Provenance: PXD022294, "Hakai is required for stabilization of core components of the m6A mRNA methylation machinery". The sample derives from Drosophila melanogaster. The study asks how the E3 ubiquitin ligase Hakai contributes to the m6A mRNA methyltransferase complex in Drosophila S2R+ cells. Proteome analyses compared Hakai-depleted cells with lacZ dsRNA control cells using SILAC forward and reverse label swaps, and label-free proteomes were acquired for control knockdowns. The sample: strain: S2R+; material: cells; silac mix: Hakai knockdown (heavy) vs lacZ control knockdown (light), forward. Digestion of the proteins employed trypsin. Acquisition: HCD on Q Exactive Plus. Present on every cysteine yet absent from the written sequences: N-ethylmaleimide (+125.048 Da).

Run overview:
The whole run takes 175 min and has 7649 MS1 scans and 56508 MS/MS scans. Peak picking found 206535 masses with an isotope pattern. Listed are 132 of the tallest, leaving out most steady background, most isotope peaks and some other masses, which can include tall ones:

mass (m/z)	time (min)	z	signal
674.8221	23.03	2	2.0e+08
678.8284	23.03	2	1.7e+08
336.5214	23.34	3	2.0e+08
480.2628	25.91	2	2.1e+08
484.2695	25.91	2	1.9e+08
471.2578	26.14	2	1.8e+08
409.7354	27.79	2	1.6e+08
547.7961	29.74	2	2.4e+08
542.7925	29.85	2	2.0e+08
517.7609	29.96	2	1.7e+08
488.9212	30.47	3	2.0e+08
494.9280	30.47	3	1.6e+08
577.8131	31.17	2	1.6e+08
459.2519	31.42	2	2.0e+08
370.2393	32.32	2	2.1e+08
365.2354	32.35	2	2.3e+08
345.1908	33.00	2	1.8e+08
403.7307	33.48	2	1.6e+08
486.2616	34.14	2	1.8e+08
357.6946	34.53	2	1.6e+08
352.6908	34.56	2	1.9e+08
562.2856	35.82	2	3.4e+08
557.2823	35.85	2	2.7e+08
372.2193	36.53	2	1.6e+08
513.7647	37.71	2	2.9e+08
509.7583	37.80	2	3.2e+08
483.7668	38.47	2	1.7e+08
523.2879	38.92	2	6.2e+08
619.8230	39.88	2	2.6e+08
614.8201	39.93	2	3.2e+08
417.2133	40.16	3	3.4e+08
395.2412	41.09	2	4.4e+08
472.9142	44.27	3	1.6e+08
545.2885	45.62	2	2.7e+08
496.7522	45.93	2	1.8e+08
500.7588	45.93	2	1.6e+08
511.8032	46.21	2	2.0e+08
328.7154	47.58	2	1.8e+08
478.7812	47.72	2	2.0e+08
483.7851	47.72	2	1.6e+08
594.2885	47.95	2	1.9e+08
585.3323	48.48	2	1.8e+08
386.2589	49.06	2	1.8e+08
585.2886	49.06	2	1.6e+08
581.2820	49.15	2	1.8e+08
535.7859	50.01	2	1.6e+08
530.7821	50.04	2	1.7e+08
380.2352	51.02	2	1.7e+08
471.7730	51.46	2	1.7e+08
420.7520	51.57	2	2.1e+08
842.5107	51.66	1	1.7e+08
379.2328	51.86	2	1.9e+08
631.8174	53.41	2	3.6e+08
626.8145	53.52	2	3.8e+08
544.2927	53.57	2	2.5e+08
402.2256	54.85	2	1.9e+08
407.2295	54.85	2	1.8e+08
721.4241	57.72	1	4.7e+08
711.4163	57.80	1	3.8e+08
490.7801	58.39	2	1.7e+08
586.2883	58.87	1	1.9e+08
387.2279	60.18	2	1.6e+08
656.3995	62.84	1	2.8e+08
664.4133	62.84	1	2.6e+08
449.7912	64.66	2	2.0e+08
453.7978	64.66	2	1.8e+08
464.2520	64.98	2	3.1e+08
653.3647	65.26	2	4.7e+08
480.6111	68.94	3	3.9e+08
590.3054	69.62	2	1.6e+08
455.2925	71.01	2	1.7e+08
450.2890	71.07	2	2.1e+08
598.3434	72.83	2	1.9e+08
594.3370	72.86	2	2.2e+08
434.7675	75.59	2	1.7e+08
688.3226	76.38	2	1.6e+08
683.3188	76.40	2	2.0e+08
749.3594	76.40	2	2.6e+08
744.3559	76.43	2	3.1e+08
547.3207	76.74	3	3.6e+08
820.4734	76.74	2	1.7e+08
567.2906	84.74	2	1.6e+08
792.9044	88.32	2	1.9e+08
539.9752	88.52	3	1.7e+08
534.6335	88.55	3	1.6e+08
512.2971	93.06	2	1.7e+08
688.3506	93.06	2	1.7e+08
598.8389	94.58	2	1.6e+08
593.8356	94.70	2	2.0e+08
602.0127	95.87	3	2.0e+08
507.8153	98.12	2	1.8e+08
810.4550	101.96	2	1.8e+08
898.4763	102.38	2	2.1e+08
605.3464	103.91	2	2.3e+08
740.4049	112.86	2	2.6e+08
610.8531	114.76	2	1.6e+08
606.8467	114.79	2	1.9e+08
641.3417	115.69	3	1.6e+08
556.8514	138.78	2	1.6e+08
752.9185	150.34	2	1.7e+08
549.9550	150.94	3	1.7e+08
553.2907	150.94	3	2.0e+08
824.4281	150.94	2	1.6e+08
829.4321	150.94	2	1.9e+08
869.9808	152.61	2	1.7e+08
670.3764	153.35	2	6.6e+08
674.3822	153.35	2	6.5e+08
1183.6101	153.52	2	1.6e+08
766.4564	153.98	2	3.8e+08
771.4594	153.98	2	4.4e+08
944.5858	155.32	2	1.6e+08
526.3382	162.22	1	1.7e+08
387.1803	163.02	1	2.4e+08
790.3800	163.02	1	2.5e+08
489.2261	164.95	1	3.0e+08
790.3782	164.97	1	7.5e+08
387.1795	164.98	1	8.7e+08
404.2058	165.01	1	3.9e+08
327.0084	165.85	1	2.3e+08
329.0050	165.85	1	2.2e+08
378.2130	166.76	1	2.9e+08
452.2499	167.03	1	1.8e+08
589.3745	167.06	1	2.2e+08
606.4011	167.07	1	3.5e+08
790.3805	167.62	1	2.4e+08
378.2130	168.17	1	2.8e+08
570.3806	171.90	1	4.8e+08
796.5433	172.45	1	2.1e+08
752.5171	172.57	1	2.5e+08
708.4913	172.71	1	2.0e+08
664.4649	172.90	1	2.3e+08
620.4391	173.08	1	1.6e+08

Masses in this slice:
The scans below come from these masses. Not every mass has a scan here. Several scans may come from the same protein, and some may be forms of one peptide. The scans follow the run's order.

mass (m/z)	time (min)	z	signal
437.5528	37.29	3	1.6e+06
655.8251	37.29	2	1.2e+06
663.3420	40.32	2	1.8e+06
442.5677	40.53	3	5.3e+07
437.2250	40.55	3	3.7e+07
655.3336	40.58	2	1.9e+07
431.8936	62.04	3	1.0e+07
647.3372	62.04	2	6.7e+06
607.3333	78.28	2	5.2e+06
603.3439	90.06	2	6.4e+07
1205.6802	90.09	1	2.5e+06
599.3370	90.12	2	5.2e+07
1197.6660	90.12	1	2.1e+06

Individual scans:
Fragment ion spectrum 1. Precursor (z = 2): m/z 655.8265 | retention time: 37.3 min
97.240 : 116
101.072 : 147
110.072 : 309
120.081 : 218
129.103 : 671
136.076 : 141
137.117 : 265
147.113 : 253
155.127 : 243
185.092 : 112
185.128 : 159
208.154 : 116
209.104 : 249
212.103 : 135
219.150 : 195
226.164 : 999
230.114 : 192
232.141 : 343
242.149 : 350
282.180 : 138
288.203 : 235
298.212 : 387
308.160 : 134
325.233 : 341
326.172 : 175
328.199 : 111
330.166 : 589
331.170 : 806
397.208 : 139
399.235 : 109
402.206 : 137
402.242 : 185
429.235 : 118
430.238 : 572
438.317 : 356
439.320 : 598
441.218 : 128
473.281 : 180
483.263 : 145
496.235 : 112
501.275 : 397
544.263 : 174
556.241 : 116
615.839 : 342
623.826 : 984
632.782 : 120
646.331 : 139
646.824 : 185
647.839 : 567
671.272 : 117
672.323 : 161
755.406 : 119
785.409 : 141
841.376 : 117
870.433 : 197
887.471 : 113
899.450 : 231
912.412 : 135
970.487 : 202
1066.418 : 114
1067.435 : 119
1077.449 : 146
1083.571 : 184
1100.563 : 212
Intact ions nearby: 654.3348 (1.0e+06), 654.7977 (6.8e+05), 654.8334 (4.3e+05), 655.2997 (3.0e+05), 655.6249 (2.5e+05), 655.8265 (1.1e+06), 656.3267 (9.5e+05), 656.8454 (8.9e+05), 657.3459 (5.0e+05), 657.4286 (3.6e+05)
Top candidate: KGAAAAGLN[Deamidated]DFM[Oxidation]K
Reliability: strong
Interpreted peaks: 120.081 -> immonium F | 129.103 -> y1-H2O | 147.113 -> y1 | 328.199 -> b4 | 399.235 -> b5 | 441.218 -> y3 | 556.241 -> y4 | 623.826 -> prec-CH4SO^2 | 646.824 -> prec-H2O^2 | 671.272 -> y5 | 755.406 -> b9 | 841.376 -> y7 | 870.433 -> b10 | 912.412 -> y8

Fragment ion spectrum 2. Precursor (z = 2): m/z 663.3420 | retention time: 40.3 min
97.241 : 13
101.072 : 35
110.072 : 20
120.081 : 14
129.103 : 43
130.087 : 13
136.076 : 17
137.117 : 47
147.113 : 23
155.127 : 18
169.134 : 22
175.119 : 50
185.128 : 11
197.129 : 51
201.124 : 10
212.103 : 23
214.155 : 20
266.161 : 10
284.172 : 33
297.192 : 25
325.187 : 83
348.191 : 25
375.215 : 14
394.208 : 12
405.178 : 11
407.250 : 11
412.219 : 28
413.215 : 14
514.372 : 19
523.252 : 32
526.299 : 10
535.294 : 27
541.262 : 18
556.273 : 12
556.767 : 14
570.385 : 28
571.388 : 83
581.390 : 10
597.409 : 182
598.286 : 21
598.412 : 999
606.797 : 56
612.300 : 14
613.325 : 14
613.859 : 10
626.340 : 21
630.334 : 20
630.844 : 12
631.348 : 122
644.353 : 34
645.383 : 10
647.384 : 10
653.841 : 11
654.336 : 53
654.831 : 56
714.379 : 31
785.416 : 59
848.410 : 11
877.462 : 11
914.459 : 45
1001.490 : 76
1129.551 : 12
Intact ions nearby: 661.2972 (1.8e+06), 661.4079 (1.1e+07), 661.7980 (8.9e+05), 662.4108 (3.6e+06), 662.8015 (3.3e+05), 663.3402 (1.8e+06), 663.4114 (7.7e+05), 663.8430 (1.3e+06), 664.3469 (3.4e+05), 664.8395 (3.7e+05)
Top candidate: K[Label:13C(6)15N(2)]GAAAAGLNDFM[Oxidation]K[Label:13C(6)15N(2)]
Reliability: very weak
Interpreted peaks: 120.081 -> immonium F | 137.117 -> y1-H2O | 155.127 -> y1 | 407.250 -> b5 | 631.348 -> prec-CH4SO^2 | 654.336 -> prec-H2O^2 | 654.831 -> prec-NH3^2 | 848.410 -> y7 | 877.462 -> b10

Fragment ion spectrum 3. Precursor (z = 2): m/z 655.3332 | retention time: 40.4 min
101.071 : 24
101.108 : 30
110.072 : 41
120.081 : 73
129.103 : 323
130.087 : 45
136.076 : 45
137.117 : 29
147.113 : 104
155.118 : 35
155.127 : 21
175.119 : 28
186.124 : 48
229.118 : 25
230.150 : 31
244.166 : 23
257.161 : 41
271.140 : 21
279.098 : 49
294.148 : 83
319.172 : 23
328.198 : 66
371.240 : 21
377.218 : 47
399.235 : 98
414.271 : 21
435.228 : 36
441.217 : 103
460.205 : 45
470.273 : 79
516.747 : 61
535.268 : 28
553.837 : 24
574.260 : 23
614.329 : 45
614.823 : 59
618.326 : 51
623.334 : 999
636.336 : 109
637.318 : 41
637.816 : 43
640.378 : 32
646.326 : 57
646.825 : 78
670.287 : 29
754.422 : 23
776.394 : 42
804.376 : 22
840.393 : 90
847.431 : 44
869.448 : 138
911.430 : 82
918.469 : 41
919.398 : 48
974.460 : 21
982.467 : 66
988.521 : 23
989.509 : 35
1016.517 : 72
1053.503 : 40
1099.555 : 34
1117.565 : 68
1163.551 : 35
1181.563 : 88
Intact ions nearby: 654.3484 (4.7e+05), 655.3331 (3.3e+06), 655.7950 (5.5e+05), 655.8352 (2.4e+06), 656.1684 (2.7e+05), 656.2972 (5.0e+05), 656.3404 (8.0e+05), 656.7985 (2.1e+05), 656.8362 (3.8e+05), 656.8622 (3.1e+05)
Against scan 1, this peptide measures about 0.99 Da lighter. Recurring here: scan 1's b4, b5, y1 and y3. Shifted by that mass: scan 1's b9 to 754.422, b10 to 869.448, y5 to 670.287, y7 to 840.393, y8 to 911.430.
Top candidate: KGAAAAGLNDFM[Oxidation]K
Reliability: very strong
Interpreted peaks: 101.108 -> a1 | 120.081 -> immonium F | 129.103 -> y1-H2O | 130.087 -> y1-NH3 | 147.113 -> y1 | 186.124 -> b2 | 230.150 -> y2-CH4SO | 257.161 -> b3 | 271.140 -> int GAAA | 294.148 -> y2 | 328.198 -> b4 | 371.240 -> a5 | 377.218 -> y3-CH4SO | 399.235 -> b5 | 435.228 -> b10^2 | 441.217 -> y3 | 470.273 -> b6 | 623.334 -> prec-CH4SO^2 | 640.378 -> b8 | 646.326 -> prec-H2O^2 | 646.825 -> prec-NH3^2 | 670.287 -> y5 | 754.422 -> b9 | 776.394 -> y7-CH4SO | 840.393 -> y7 | 847.431 -> y8-CH4SO | 869.448 -> b10 | 911.430 -> y8 | 918.469 -> y9-CH4SO | 982.467 -> y9 | 988.521 -> a11 | 989.509 -> y10-CH4SO | 1016.517 -> b11 | 1053.503 -> y10 | 1099.555 -> b12-CH4SO | 1117.565 -> y12-CH4SO | 1163.551 -> b12 | 1181.563 -> y12

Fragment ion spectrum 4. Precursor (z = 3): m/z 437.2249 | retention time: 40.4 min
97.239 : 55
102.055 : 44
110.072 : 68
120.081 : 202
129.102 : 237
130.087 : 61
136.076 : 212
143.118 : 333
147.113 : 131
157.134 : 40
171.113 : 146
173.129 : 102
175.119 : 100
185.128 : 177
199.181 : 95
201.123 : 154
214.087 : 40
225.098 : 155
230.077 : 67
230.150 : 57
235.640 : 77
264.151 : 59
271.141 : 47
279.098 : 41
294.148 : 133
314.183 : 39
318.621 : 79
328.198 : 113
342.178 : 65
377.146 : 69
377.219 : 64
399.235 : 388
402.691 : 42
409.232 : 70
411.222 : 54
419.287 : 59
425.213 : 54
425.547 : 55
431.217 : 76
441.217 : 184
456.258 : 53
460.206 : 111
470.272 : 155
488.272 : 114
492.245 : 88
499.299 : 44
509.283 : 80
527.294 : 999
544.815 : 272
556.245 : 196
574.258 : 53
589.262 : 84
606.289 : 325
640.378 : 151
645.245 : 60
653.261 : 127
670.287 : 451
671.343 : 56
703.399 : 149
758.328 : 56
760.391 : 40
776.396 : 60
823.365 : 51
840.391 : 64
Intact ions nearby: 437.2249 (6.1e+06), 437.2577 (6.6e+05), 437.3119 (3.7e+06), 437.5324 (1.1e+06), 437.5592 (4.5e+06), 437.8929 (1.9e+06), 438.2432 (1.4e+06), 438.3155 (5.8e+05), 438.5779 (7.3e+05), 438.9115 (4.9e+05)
Same neutral mass as scan 3, in a different charge state and at about the same time. Recurring here: scan 3's b5, b6, b8, y1, y2, y3, y5 and y7.
Top candidate: KGAAAAGLNDFM[Oxidation]K
Reliability: very strong
Interpreted peaks: 120.081 -> b3-H2O^2 | 129.102 -> y1-H2O | 130.087 -> y1-NH3 | 143.118 -> int GL-CO | 147.113 -> y1 | 171.113 -> int GL | 230.077 -> int ND | 230.150 -> y2-CH4SO | 235.640 -> b6^2 | 264.151 -> b7^2 | 271.141 -> int GAAA | 294.148 -> y2 | 328.198 -> b4 | 377.146 -> int NDF | 377.219 -> y3-CH4SO | 399.235 -> b5 | 431.217 -> prec-H2O^3 | 441.217 -> y3 | 470.272 -> b6 | 492.245 -> y4-CH4SO | 499.299 -> a7 | 509.283 -> b7-H2O | 527.294 -> b7 | 556.245 -> y4 | 606.289 -> y5-CH4SO | 640.378 -> b8 | 653.261 -> y5-NH3 | 670.287 -> y5 | 776.396 -> y7-CH4SO | 823.365 -> y7-NH3 | 840.391 -> y7

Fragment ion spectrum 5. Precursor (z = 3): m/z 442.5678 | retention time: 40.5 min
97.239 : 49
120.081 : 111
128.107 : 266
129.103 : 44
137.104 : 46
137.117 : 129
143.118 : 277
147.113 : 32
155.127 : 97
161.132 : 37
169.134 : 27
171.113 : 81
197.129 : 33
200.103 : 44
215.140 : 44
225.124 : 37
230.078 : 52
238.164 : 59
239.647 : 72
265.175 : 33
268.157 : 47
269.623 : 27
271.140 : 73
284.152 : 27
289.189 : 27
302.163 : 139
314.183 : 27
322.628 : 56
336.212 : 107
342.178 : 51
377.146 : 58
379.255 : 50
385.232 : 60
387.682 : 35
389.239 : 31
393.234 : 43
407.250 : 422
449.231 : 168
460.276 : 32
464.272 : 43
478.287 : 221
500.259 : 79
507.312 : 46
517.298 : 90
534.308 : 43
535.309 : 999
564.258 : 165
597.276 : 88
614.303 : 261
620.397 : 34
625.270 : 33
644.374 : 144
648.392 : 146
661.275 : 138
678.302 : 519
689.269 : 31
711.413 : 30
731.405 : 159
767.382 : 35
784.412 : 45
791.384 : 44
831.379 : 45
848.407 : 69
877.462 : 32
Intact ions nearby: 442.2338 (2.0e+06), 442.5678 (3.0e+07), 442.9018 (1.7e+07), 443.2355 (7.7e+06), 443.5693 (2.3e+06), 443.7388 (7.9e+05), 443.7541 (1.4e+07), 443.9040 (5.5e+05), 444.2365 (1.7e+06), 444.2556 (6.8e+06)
Top candidate: K[Label:13C(6)15N(2)]GAAAAGLNDFM[Oxidation]K[Label:13C(6)15N(2)]
Reliability: very strong
Interpreted peaks: 120.081 -> immonium F | 137.117 -> y1-H2O | 143.118 -> int GL-CO | 155.127 -> y1 | 171.113 -> int GL | 200.103 -> int GAA | 230.078 -> int ND | 238.164 -> y2-CH4SO | 239.647 -> b6^2 | 265.175 -> b3 | 268.157 -> b7^2 | 271.140 -> int GAAA | 284.152 -> y2-H2O | 302.163 -> y2 | 336.212 -> b4 | 377.146 -> int NDF | 379.255 -> a5 | 385.232 -> y3-CH4SO | 387.682 -> y6-NH3^2 | 389.239 -> b5-H2O | 407.250 -> b5 | 449.231 -> y3 | 460.276 -> b6-H2O | 478.287 -> b6 | 500.259 -> y4-CH4SO | 507.312 -> a7 | 517.298 -> b7-H2O | 535.309 -> b7 | 564.258 -> y4 | 614.303 -> y5-CH4SO | 620.397 -> a8 | 648.392 -> b8 | 661.275 -> y5-NH3 | 678.302 -> y5 | 784.412 -> y7-CH4SO | 791.384 -> y6 | 831.379 -> y7-NH3 | 848.407 -> y7 | 877.462 -> b10

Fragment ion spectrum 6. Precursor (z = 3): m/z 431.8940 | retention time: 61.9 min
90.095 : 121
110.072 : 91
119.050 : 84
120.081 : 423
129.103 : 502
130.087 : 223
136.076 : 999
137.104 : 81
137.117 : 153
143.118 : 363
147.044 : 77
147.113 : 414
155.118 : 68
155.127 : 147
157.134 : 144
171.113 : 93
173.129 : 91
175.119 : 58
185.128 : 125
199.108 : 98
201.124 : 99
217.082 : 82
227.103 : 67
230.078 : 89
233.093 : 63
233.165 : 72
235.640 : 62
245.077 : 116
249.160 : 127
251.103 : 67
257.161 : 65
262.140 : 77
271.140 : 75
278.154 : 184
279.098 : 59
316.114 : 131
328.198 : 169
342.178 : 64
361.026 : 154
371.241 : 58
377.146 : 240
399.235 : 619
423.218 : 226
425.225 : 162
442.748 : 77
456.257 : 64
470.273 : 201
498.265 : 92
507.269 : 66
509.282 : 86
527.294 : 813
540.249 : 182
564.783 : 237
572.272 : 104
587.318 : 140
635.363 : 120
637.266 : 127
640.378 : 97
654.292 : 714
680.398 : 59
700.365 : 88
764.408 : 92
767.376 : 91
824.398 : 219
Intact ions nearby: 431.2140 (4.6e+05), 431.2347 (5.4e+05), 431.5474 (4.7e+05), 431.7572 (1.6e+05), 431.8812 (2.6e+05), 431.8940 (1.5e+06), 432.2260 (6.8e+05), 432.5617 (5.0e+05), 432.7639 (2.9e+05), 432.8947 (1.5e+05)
Compared with scan 3, this peptide measures about 15.99 Da lighter. Recurring here: scan 3's b3, b4, b5, b6, b8 and y1. Moved by the same mass: that scan's y2 to 278.154, y3 to 425.225, y5 to 654.292, y7 to 824.398.
Top candidate: KGAAAAGLNDFMK
Reliability: very strong
Interpreted peaks: 120.081 -> immonium F | 129.103 -> y1-H2O | 130.087 -> y1-NH3 | 143.118 -> int GL-CO | 147.113 -> y1 | 171.113 -> int GL | 230.078 -> int ND | 235.640 -> b6^2 | 257.161 -> b3 | 271.140 -> int GAAA | 278.154 -> y2 | 328.198 -> b4 | 371.241 -> a5 | 377.146 -> int NDF | 399.235 -> b5 | 425.225 -> y3 | 470.273 -> b6 | 509.282 -> b7-H2O | 527.294 -> b7 | 540.249 -> y4 | 637.266 -> y5-NH3 | 640.378 -> b8 | 654.292 -> y5 | 767.376 -> y6 | 824.398 -> y7

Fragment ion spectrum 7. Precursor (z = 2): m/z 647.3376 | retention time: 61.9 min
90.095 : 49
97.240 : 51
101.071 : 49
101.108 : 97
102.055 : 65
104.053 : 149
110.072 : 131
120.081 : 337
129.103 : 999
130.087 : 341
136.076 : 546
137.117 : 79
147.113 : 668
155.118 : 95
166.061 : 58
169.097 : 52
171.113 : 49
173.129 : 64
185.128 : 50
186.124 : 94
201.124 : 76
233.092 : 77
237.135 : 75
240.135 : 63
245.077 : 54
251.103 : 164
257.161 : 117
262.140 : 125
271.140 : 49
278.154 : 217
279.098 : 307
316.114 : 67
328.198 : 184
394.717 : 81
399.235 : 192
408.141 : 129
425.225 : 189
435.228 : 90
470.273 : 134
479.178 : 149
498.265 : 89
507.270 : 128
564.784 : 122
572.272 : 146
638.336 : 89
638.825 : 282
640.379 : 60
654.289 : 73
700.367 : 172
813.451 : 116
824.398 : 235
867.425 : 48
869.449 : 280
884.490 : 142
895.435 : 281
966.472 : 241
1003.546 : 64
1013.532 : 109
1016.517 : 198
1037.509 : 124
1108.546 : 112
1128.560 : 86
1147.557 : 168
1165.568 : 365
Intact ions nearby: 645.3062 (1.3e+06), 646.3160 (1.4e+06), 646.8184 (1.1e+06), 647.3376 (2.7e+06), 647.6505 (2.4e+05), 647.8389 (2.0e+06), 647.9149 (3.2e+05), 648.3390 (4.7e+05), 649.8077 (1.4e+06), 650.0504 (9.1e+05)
The same neutral mass as scan 6, in a different charge state and at about the same time. Shared peaks include scan 6's b5, b6, b8, y1, y2, y3, y5 and y7.
Top candidate: KGAAAAGLNDFMK
Reliability: very strong
Interpreted peaks: 101.108 -> a1 | 104.053 -> immonium M | 120.081 -> immonium F | 129.103 -> y1-H2O | 130.087 -> y1-NH3 | 147.113 -> y1 | 169.097 -> b2-NH3 | 171.113 -> int GL | 186.124 -> b2 | 240.135 -> b3-NH3 | 257.161 -> b3 | 271.140 -> int GAAA | 278.154 -> y2 | 328.198 -> b4 | 399.235 -> b5 | 425.225 -> y3 | 435.228 -> b10^2 | 470.273 -> b6 | 638.336 -> prec-H2O^2 | 638.825 -> prec-NH3^2 | 640.379 -> b8 | 654.289 -> y5 | 824.398 -> y7 | 869.449 -> b10 | 895.435 -> y8 | 966.472 -> y9 | 1016.517 -> b11 | 1037.509 -> y10 | 1108.546 -> y11 | 1147.557 -> b12 | 1165.568 -> y12

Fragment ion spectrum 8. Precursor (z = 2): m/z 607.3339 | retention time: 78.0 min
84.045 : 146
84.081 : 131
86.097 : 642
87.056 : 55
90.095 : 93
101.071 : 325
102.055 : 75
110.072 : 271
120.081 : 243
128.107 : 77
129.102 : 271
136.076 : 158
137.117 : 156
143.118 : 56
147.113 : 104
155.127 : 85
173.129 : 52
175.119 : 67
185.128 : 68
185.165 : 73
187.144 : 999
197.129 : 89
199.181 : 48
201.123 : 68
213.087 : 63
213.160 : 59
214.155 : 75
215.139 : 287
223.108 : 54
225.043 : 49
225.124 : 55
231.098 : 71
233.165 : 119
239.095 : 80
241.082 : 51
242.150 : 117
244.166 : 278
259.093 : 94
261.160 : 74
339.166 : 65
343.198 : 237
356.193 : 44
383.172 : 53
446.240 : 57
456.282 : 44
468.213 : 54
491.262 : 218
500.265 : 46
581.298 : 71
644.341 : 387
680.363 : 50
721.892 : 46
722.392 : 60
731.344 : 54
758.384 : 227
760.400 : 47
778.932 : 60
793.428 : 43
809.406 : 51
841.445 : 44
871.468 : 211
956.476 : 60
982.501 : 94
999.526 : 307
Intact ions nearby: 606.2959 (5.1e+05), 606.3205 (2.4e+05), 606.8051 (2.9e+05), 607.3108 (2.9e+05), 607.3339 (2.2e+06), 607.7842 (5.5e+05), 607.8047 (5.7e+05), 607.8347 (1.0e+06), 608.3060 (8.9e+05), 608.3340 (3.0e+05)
Top candidate: TIQLNPTW[Oxidation]PK
Reliability: moderate
Interpreted peaks: 84.045 -> immonium Q-NH3 | 84.081 -> immonium K-NH3 | 86.097 -> immonium L/I | 87.056 -> immonium N | 101.071 -> immonium Q | 129.102 -> y1-H2O | 147.113 -> y1 | 187.144 -> a2 | 197.129 -> b2-H2O | 214.155 -> int IQ-CO | 215.139 -> b2 | 242.150 -> int IQ | 244.166 -> y2 | 343.198 -> b3 | 356.193 -> int QLN | 446.240 -> y3 | 456.282 -> b4 | 491.262 -> y8-H2O^2 | 500.265 -> y8^2 | 644.341 -> y5 | 758.384 -> y6 | 871.468 -> y7 | 982.501 -> y8-NH3 | 999.526 -> y8

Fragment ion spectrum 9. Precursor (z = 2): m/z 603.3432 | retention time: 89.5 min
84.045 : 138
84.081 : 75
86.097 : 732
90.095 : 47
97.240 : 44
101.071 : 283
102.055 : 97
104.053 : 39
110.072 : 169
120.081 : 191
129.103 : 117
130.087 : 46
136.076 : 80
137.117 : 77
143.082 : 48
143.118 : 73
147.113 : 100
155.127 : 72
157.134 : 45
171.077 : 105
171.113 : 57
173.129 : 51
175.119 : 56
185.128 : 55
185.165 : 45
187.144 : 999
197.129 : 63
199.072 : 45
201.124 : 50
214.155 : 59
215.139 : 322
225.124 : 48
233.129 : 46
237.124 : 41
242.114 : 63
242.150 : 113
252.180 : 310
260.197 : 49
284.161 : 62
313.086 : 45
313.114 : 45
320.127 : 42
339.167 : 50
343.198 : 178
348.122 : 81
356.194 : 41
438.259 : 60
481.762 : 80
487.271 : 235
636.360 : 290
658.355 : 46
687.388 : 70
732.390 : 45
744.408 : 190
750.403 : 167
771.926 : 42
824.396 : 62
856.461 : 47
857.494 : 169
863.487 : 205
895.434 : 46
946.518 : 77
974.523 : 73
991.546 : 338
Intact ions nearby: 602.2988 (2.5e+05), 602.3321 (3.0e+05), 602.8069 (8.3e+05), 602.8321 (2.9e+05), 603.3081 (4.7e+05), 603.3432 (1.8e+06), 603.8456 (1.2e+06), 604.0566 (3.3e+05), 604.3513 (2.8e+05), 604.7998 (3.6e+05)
Top candidate: TIQLNPTWPK[Label:13C(6)15N(2)]
Reliability: very strong
Interpreted peaks: 84.045 -> immonium Q-NH3 | 86.097 -> immonium L/I | 101.071 -> immonium Q | 137.117 -> y1-H2O | 155.127 -> y1 | 187.144 -> a2 | 197.129 -> b2-H2O | 214.155 -> int IQ-CO | 215.139 -> b2 | 242.150 -> int IQ | 252.180 -> y2 | 343.198 -> b3 | 356.194 -> int QLN | 438.259 -> y3 | 487.271 -> y8-H2O^2 | 636.360 -> y5 | 732.390 -> y6-H2O | 750.403 -> y6 | 863.487 -> y7 | 974.523 -> y8-NH3 | 991.546 -> y8

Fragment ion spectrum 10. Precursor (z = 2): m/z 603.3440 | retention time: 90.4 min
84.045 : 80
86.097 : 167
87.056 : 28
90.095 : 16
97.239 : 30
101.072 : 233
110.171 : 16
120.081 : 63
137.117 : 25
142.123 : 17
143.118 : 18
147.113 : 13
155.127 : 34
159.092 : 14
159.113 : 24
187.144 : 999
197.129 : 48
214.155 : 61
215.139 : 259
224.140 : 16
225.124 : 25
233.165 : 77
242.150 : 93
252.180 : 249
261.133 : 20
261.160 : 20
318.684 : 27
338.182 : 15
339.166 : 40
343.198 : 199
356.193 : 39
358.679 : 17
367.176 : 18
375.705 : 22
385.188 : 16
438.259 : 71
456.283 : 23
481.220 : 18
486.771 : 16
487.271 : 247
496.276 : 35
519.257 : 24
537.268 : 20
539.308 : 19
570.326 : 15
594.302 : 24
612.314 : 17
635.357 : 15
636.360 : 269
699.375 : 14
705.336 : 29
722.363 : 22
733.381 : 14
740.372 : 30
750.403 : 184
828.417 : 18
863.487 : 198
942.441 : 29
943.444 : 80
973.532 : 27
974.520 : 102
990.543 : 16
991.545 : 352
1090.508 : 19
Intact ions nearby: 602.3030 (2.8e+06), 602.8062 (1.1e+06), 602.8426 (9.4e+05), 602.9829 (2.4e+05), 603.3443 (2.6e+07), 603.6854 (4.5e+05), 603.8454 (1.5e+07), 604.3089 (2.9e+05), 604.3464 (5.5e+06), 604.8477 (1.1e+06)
The same precursor as scan 9. Shared peaks include that scan's b3, y1, y2, y3, y5, y6, y7 and y8.
Top candidate: TIQLNPTWPK[Label:13C(6)15N(2)]
Reliability: very strong
Interpreted peaks: 84.045 -> immonium Q-NH3 | 86.097 -> immonium L/I | 87.056 -> immonium N | 101.072 -> immonium Q | 137.117 -> y1-H2O | 155.127 -> y1 | 159.092 -> immonium W | 187.144 -> a2 | 197.129 -> b2-H2O | 214.155 -> int IQ-CO | 215.139 -> b2 | 242.150 -> int IQ | 252.180 -> y2 | 318.684 -> y5^2 | 343.198 -> b3 | 356.193 -> int QLN | 367.176 -> int PTW-H2O | 375.705 -> y6^2 | 385.188 -> int PTW | 438.259 -> y3 | 456.283 -> b4 | 487.271 -> y8-H2O^2 | 496.276 -> y8^2 | 539.308 -> y4 | 570.326 -> b5 | 636.360 -> y5 | 733.381 -> y6-NH3 | 750.403 -> y6 | 863.487 -> y7 | 973.532 -> y8-H2O | 974.520 -> y8-NH3 | 991.545 -> y8

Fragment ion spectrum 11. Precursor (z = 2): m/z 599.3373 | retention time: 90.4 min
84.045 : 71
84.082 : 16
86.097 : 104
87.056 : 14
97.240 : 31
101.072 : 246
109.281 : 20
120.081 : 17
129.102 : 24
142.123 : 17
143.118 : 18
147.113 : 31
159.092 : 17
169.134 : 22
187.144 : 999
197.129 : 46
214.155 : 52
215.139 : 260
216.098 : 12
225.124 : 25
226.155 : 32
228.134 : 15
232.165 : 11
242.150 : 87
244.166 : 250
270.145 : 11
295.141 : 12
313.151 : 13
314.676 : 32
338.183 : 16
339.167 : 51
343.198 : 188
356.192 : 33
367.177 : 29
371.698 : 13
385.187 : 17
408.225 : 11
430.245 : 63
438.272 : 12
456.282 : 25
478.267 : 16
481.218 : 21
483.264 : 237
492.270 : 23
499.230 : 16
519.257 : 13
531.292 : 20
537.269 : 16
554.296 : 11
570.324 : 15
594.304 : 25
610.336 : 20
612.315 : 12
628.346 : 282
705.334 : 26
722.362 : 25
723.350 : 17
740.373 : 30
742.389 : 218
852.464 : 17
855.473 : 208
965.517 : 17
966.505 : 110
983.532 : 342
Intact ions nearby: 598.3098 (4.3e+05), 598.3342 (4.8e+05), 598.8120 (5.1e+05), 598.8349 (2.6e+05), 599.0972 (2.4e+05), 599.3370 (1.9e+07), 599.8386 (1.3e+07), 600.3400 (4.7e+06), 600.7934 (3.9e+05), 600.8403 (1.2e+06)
Compared with scan 9, this peptide measures about 8.01 Da lighter. The peaks in common include that scan's b2 and b3. Shifted by that mass: scan 9's y1 to 147.113, y2 to 244.166, y3 to 430.245, y5 to 628.346, y6 to 742.389.
Top candidate: TIQLNPTWPK
Reliability: very strong
Interpreted peaks: 84.045 -> immonium Q-NH3 | 84.082 -> immonium K-NH3 | 86.097 -> immonium L/I | 87.056 -> immonium N | 101.072 -> immonium Q | 129.102 -> y1-H2O | 147.113 -> y1 | 159.092 -> immonium W | 187.144 -> a2 | 197.129 -> b2-H2O | 214.155 -> int IQ-CO | 215.139 -> b2 | 226.155 -> y2-H2O | 228.134 -> int LN | 242.150 -> int IQ | 244.166 -> y2 | 295.141 -> int NPT-H2O | 313.151 -> int NPT | 314.676 -> y5^2 | 343.198 -> b3 | 356.192 -> int QLN | 367.177 -> int PTW-H2O | 371.698 -> y6^2 | 385.187 -> int PTW | 430.245 -> y3 | 438.272 -> b4-H2O | 456.282 -> b4 | 483.264 -> y8-H2O^2 | 492.270 -> y8^2 | 499.230 -> int NPTW | 531.292 -> y4 | 570.324 -> b5 | 610.336 -> y5-H2O | 628.346 -> y5 | 742.389 -> y6 | 855.473 -> y7 | 965.517 -> y8-H2O | 966.505 -> y8-NH3 | 983.532 -> y8

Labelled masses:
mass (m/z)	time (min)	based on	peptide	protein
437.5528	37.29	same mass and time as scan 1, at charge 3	KGAAAAGLN[Deamidated]DFM[Oxidation]K	Stip1
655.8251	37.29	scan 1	KGAAAAGLN[Deamidated]DFM[Oxidation]K	Stip1
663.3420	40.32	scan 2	K[Label:13C(6)15N(2)]GAAAAGLNDFM[Oxidation]K[Label:13C(6)15N(2)] (only a guess)	Stip1, if the peptide is right
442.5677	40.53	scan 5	K[Label:13C(6)15N(2)]GAAAAGLNDFM[Oxidation]K[Label:13C(6)15N(2)]	Stip1
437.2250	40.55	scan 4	KGAAAAGLNDFM[Oxidation]K	Stip1
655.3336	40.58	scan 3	KGAAAAGLNDFM[Oxidation]K	Stip1
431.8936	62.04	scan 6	KGAAAAGLNDFMK	Stip1
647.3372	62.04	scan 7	KGAAAAGLNDFMK	Stip1
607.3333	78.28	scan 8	TIQLNPTW[Oxidation]PK (uncertain)	Stip1, if the peptide is right
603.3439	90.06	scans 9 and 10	TIQLNPTWPK[Label:13C(6)15N(2)]	Stip1
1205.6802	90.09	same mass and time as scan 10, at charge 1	TIQLNPTWPK[Label:13C(6)15N(2)]	Stip1
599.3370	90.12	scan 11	TIQLNPTWPK	Stip1
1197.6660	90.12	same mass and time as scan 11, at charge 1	TIQLNPTWPK	Stip1

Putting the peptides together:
- Scans 1, 3, 4, 5, 6, 7, 9, 10 and 11: 2 peptides of Stress-induced-phosphoprotein 1 (Stip1, Q9VPN5). These scans cover residues 64-73 and 78-90 of its 490 residues. Scans 2 and 8 may belong here too.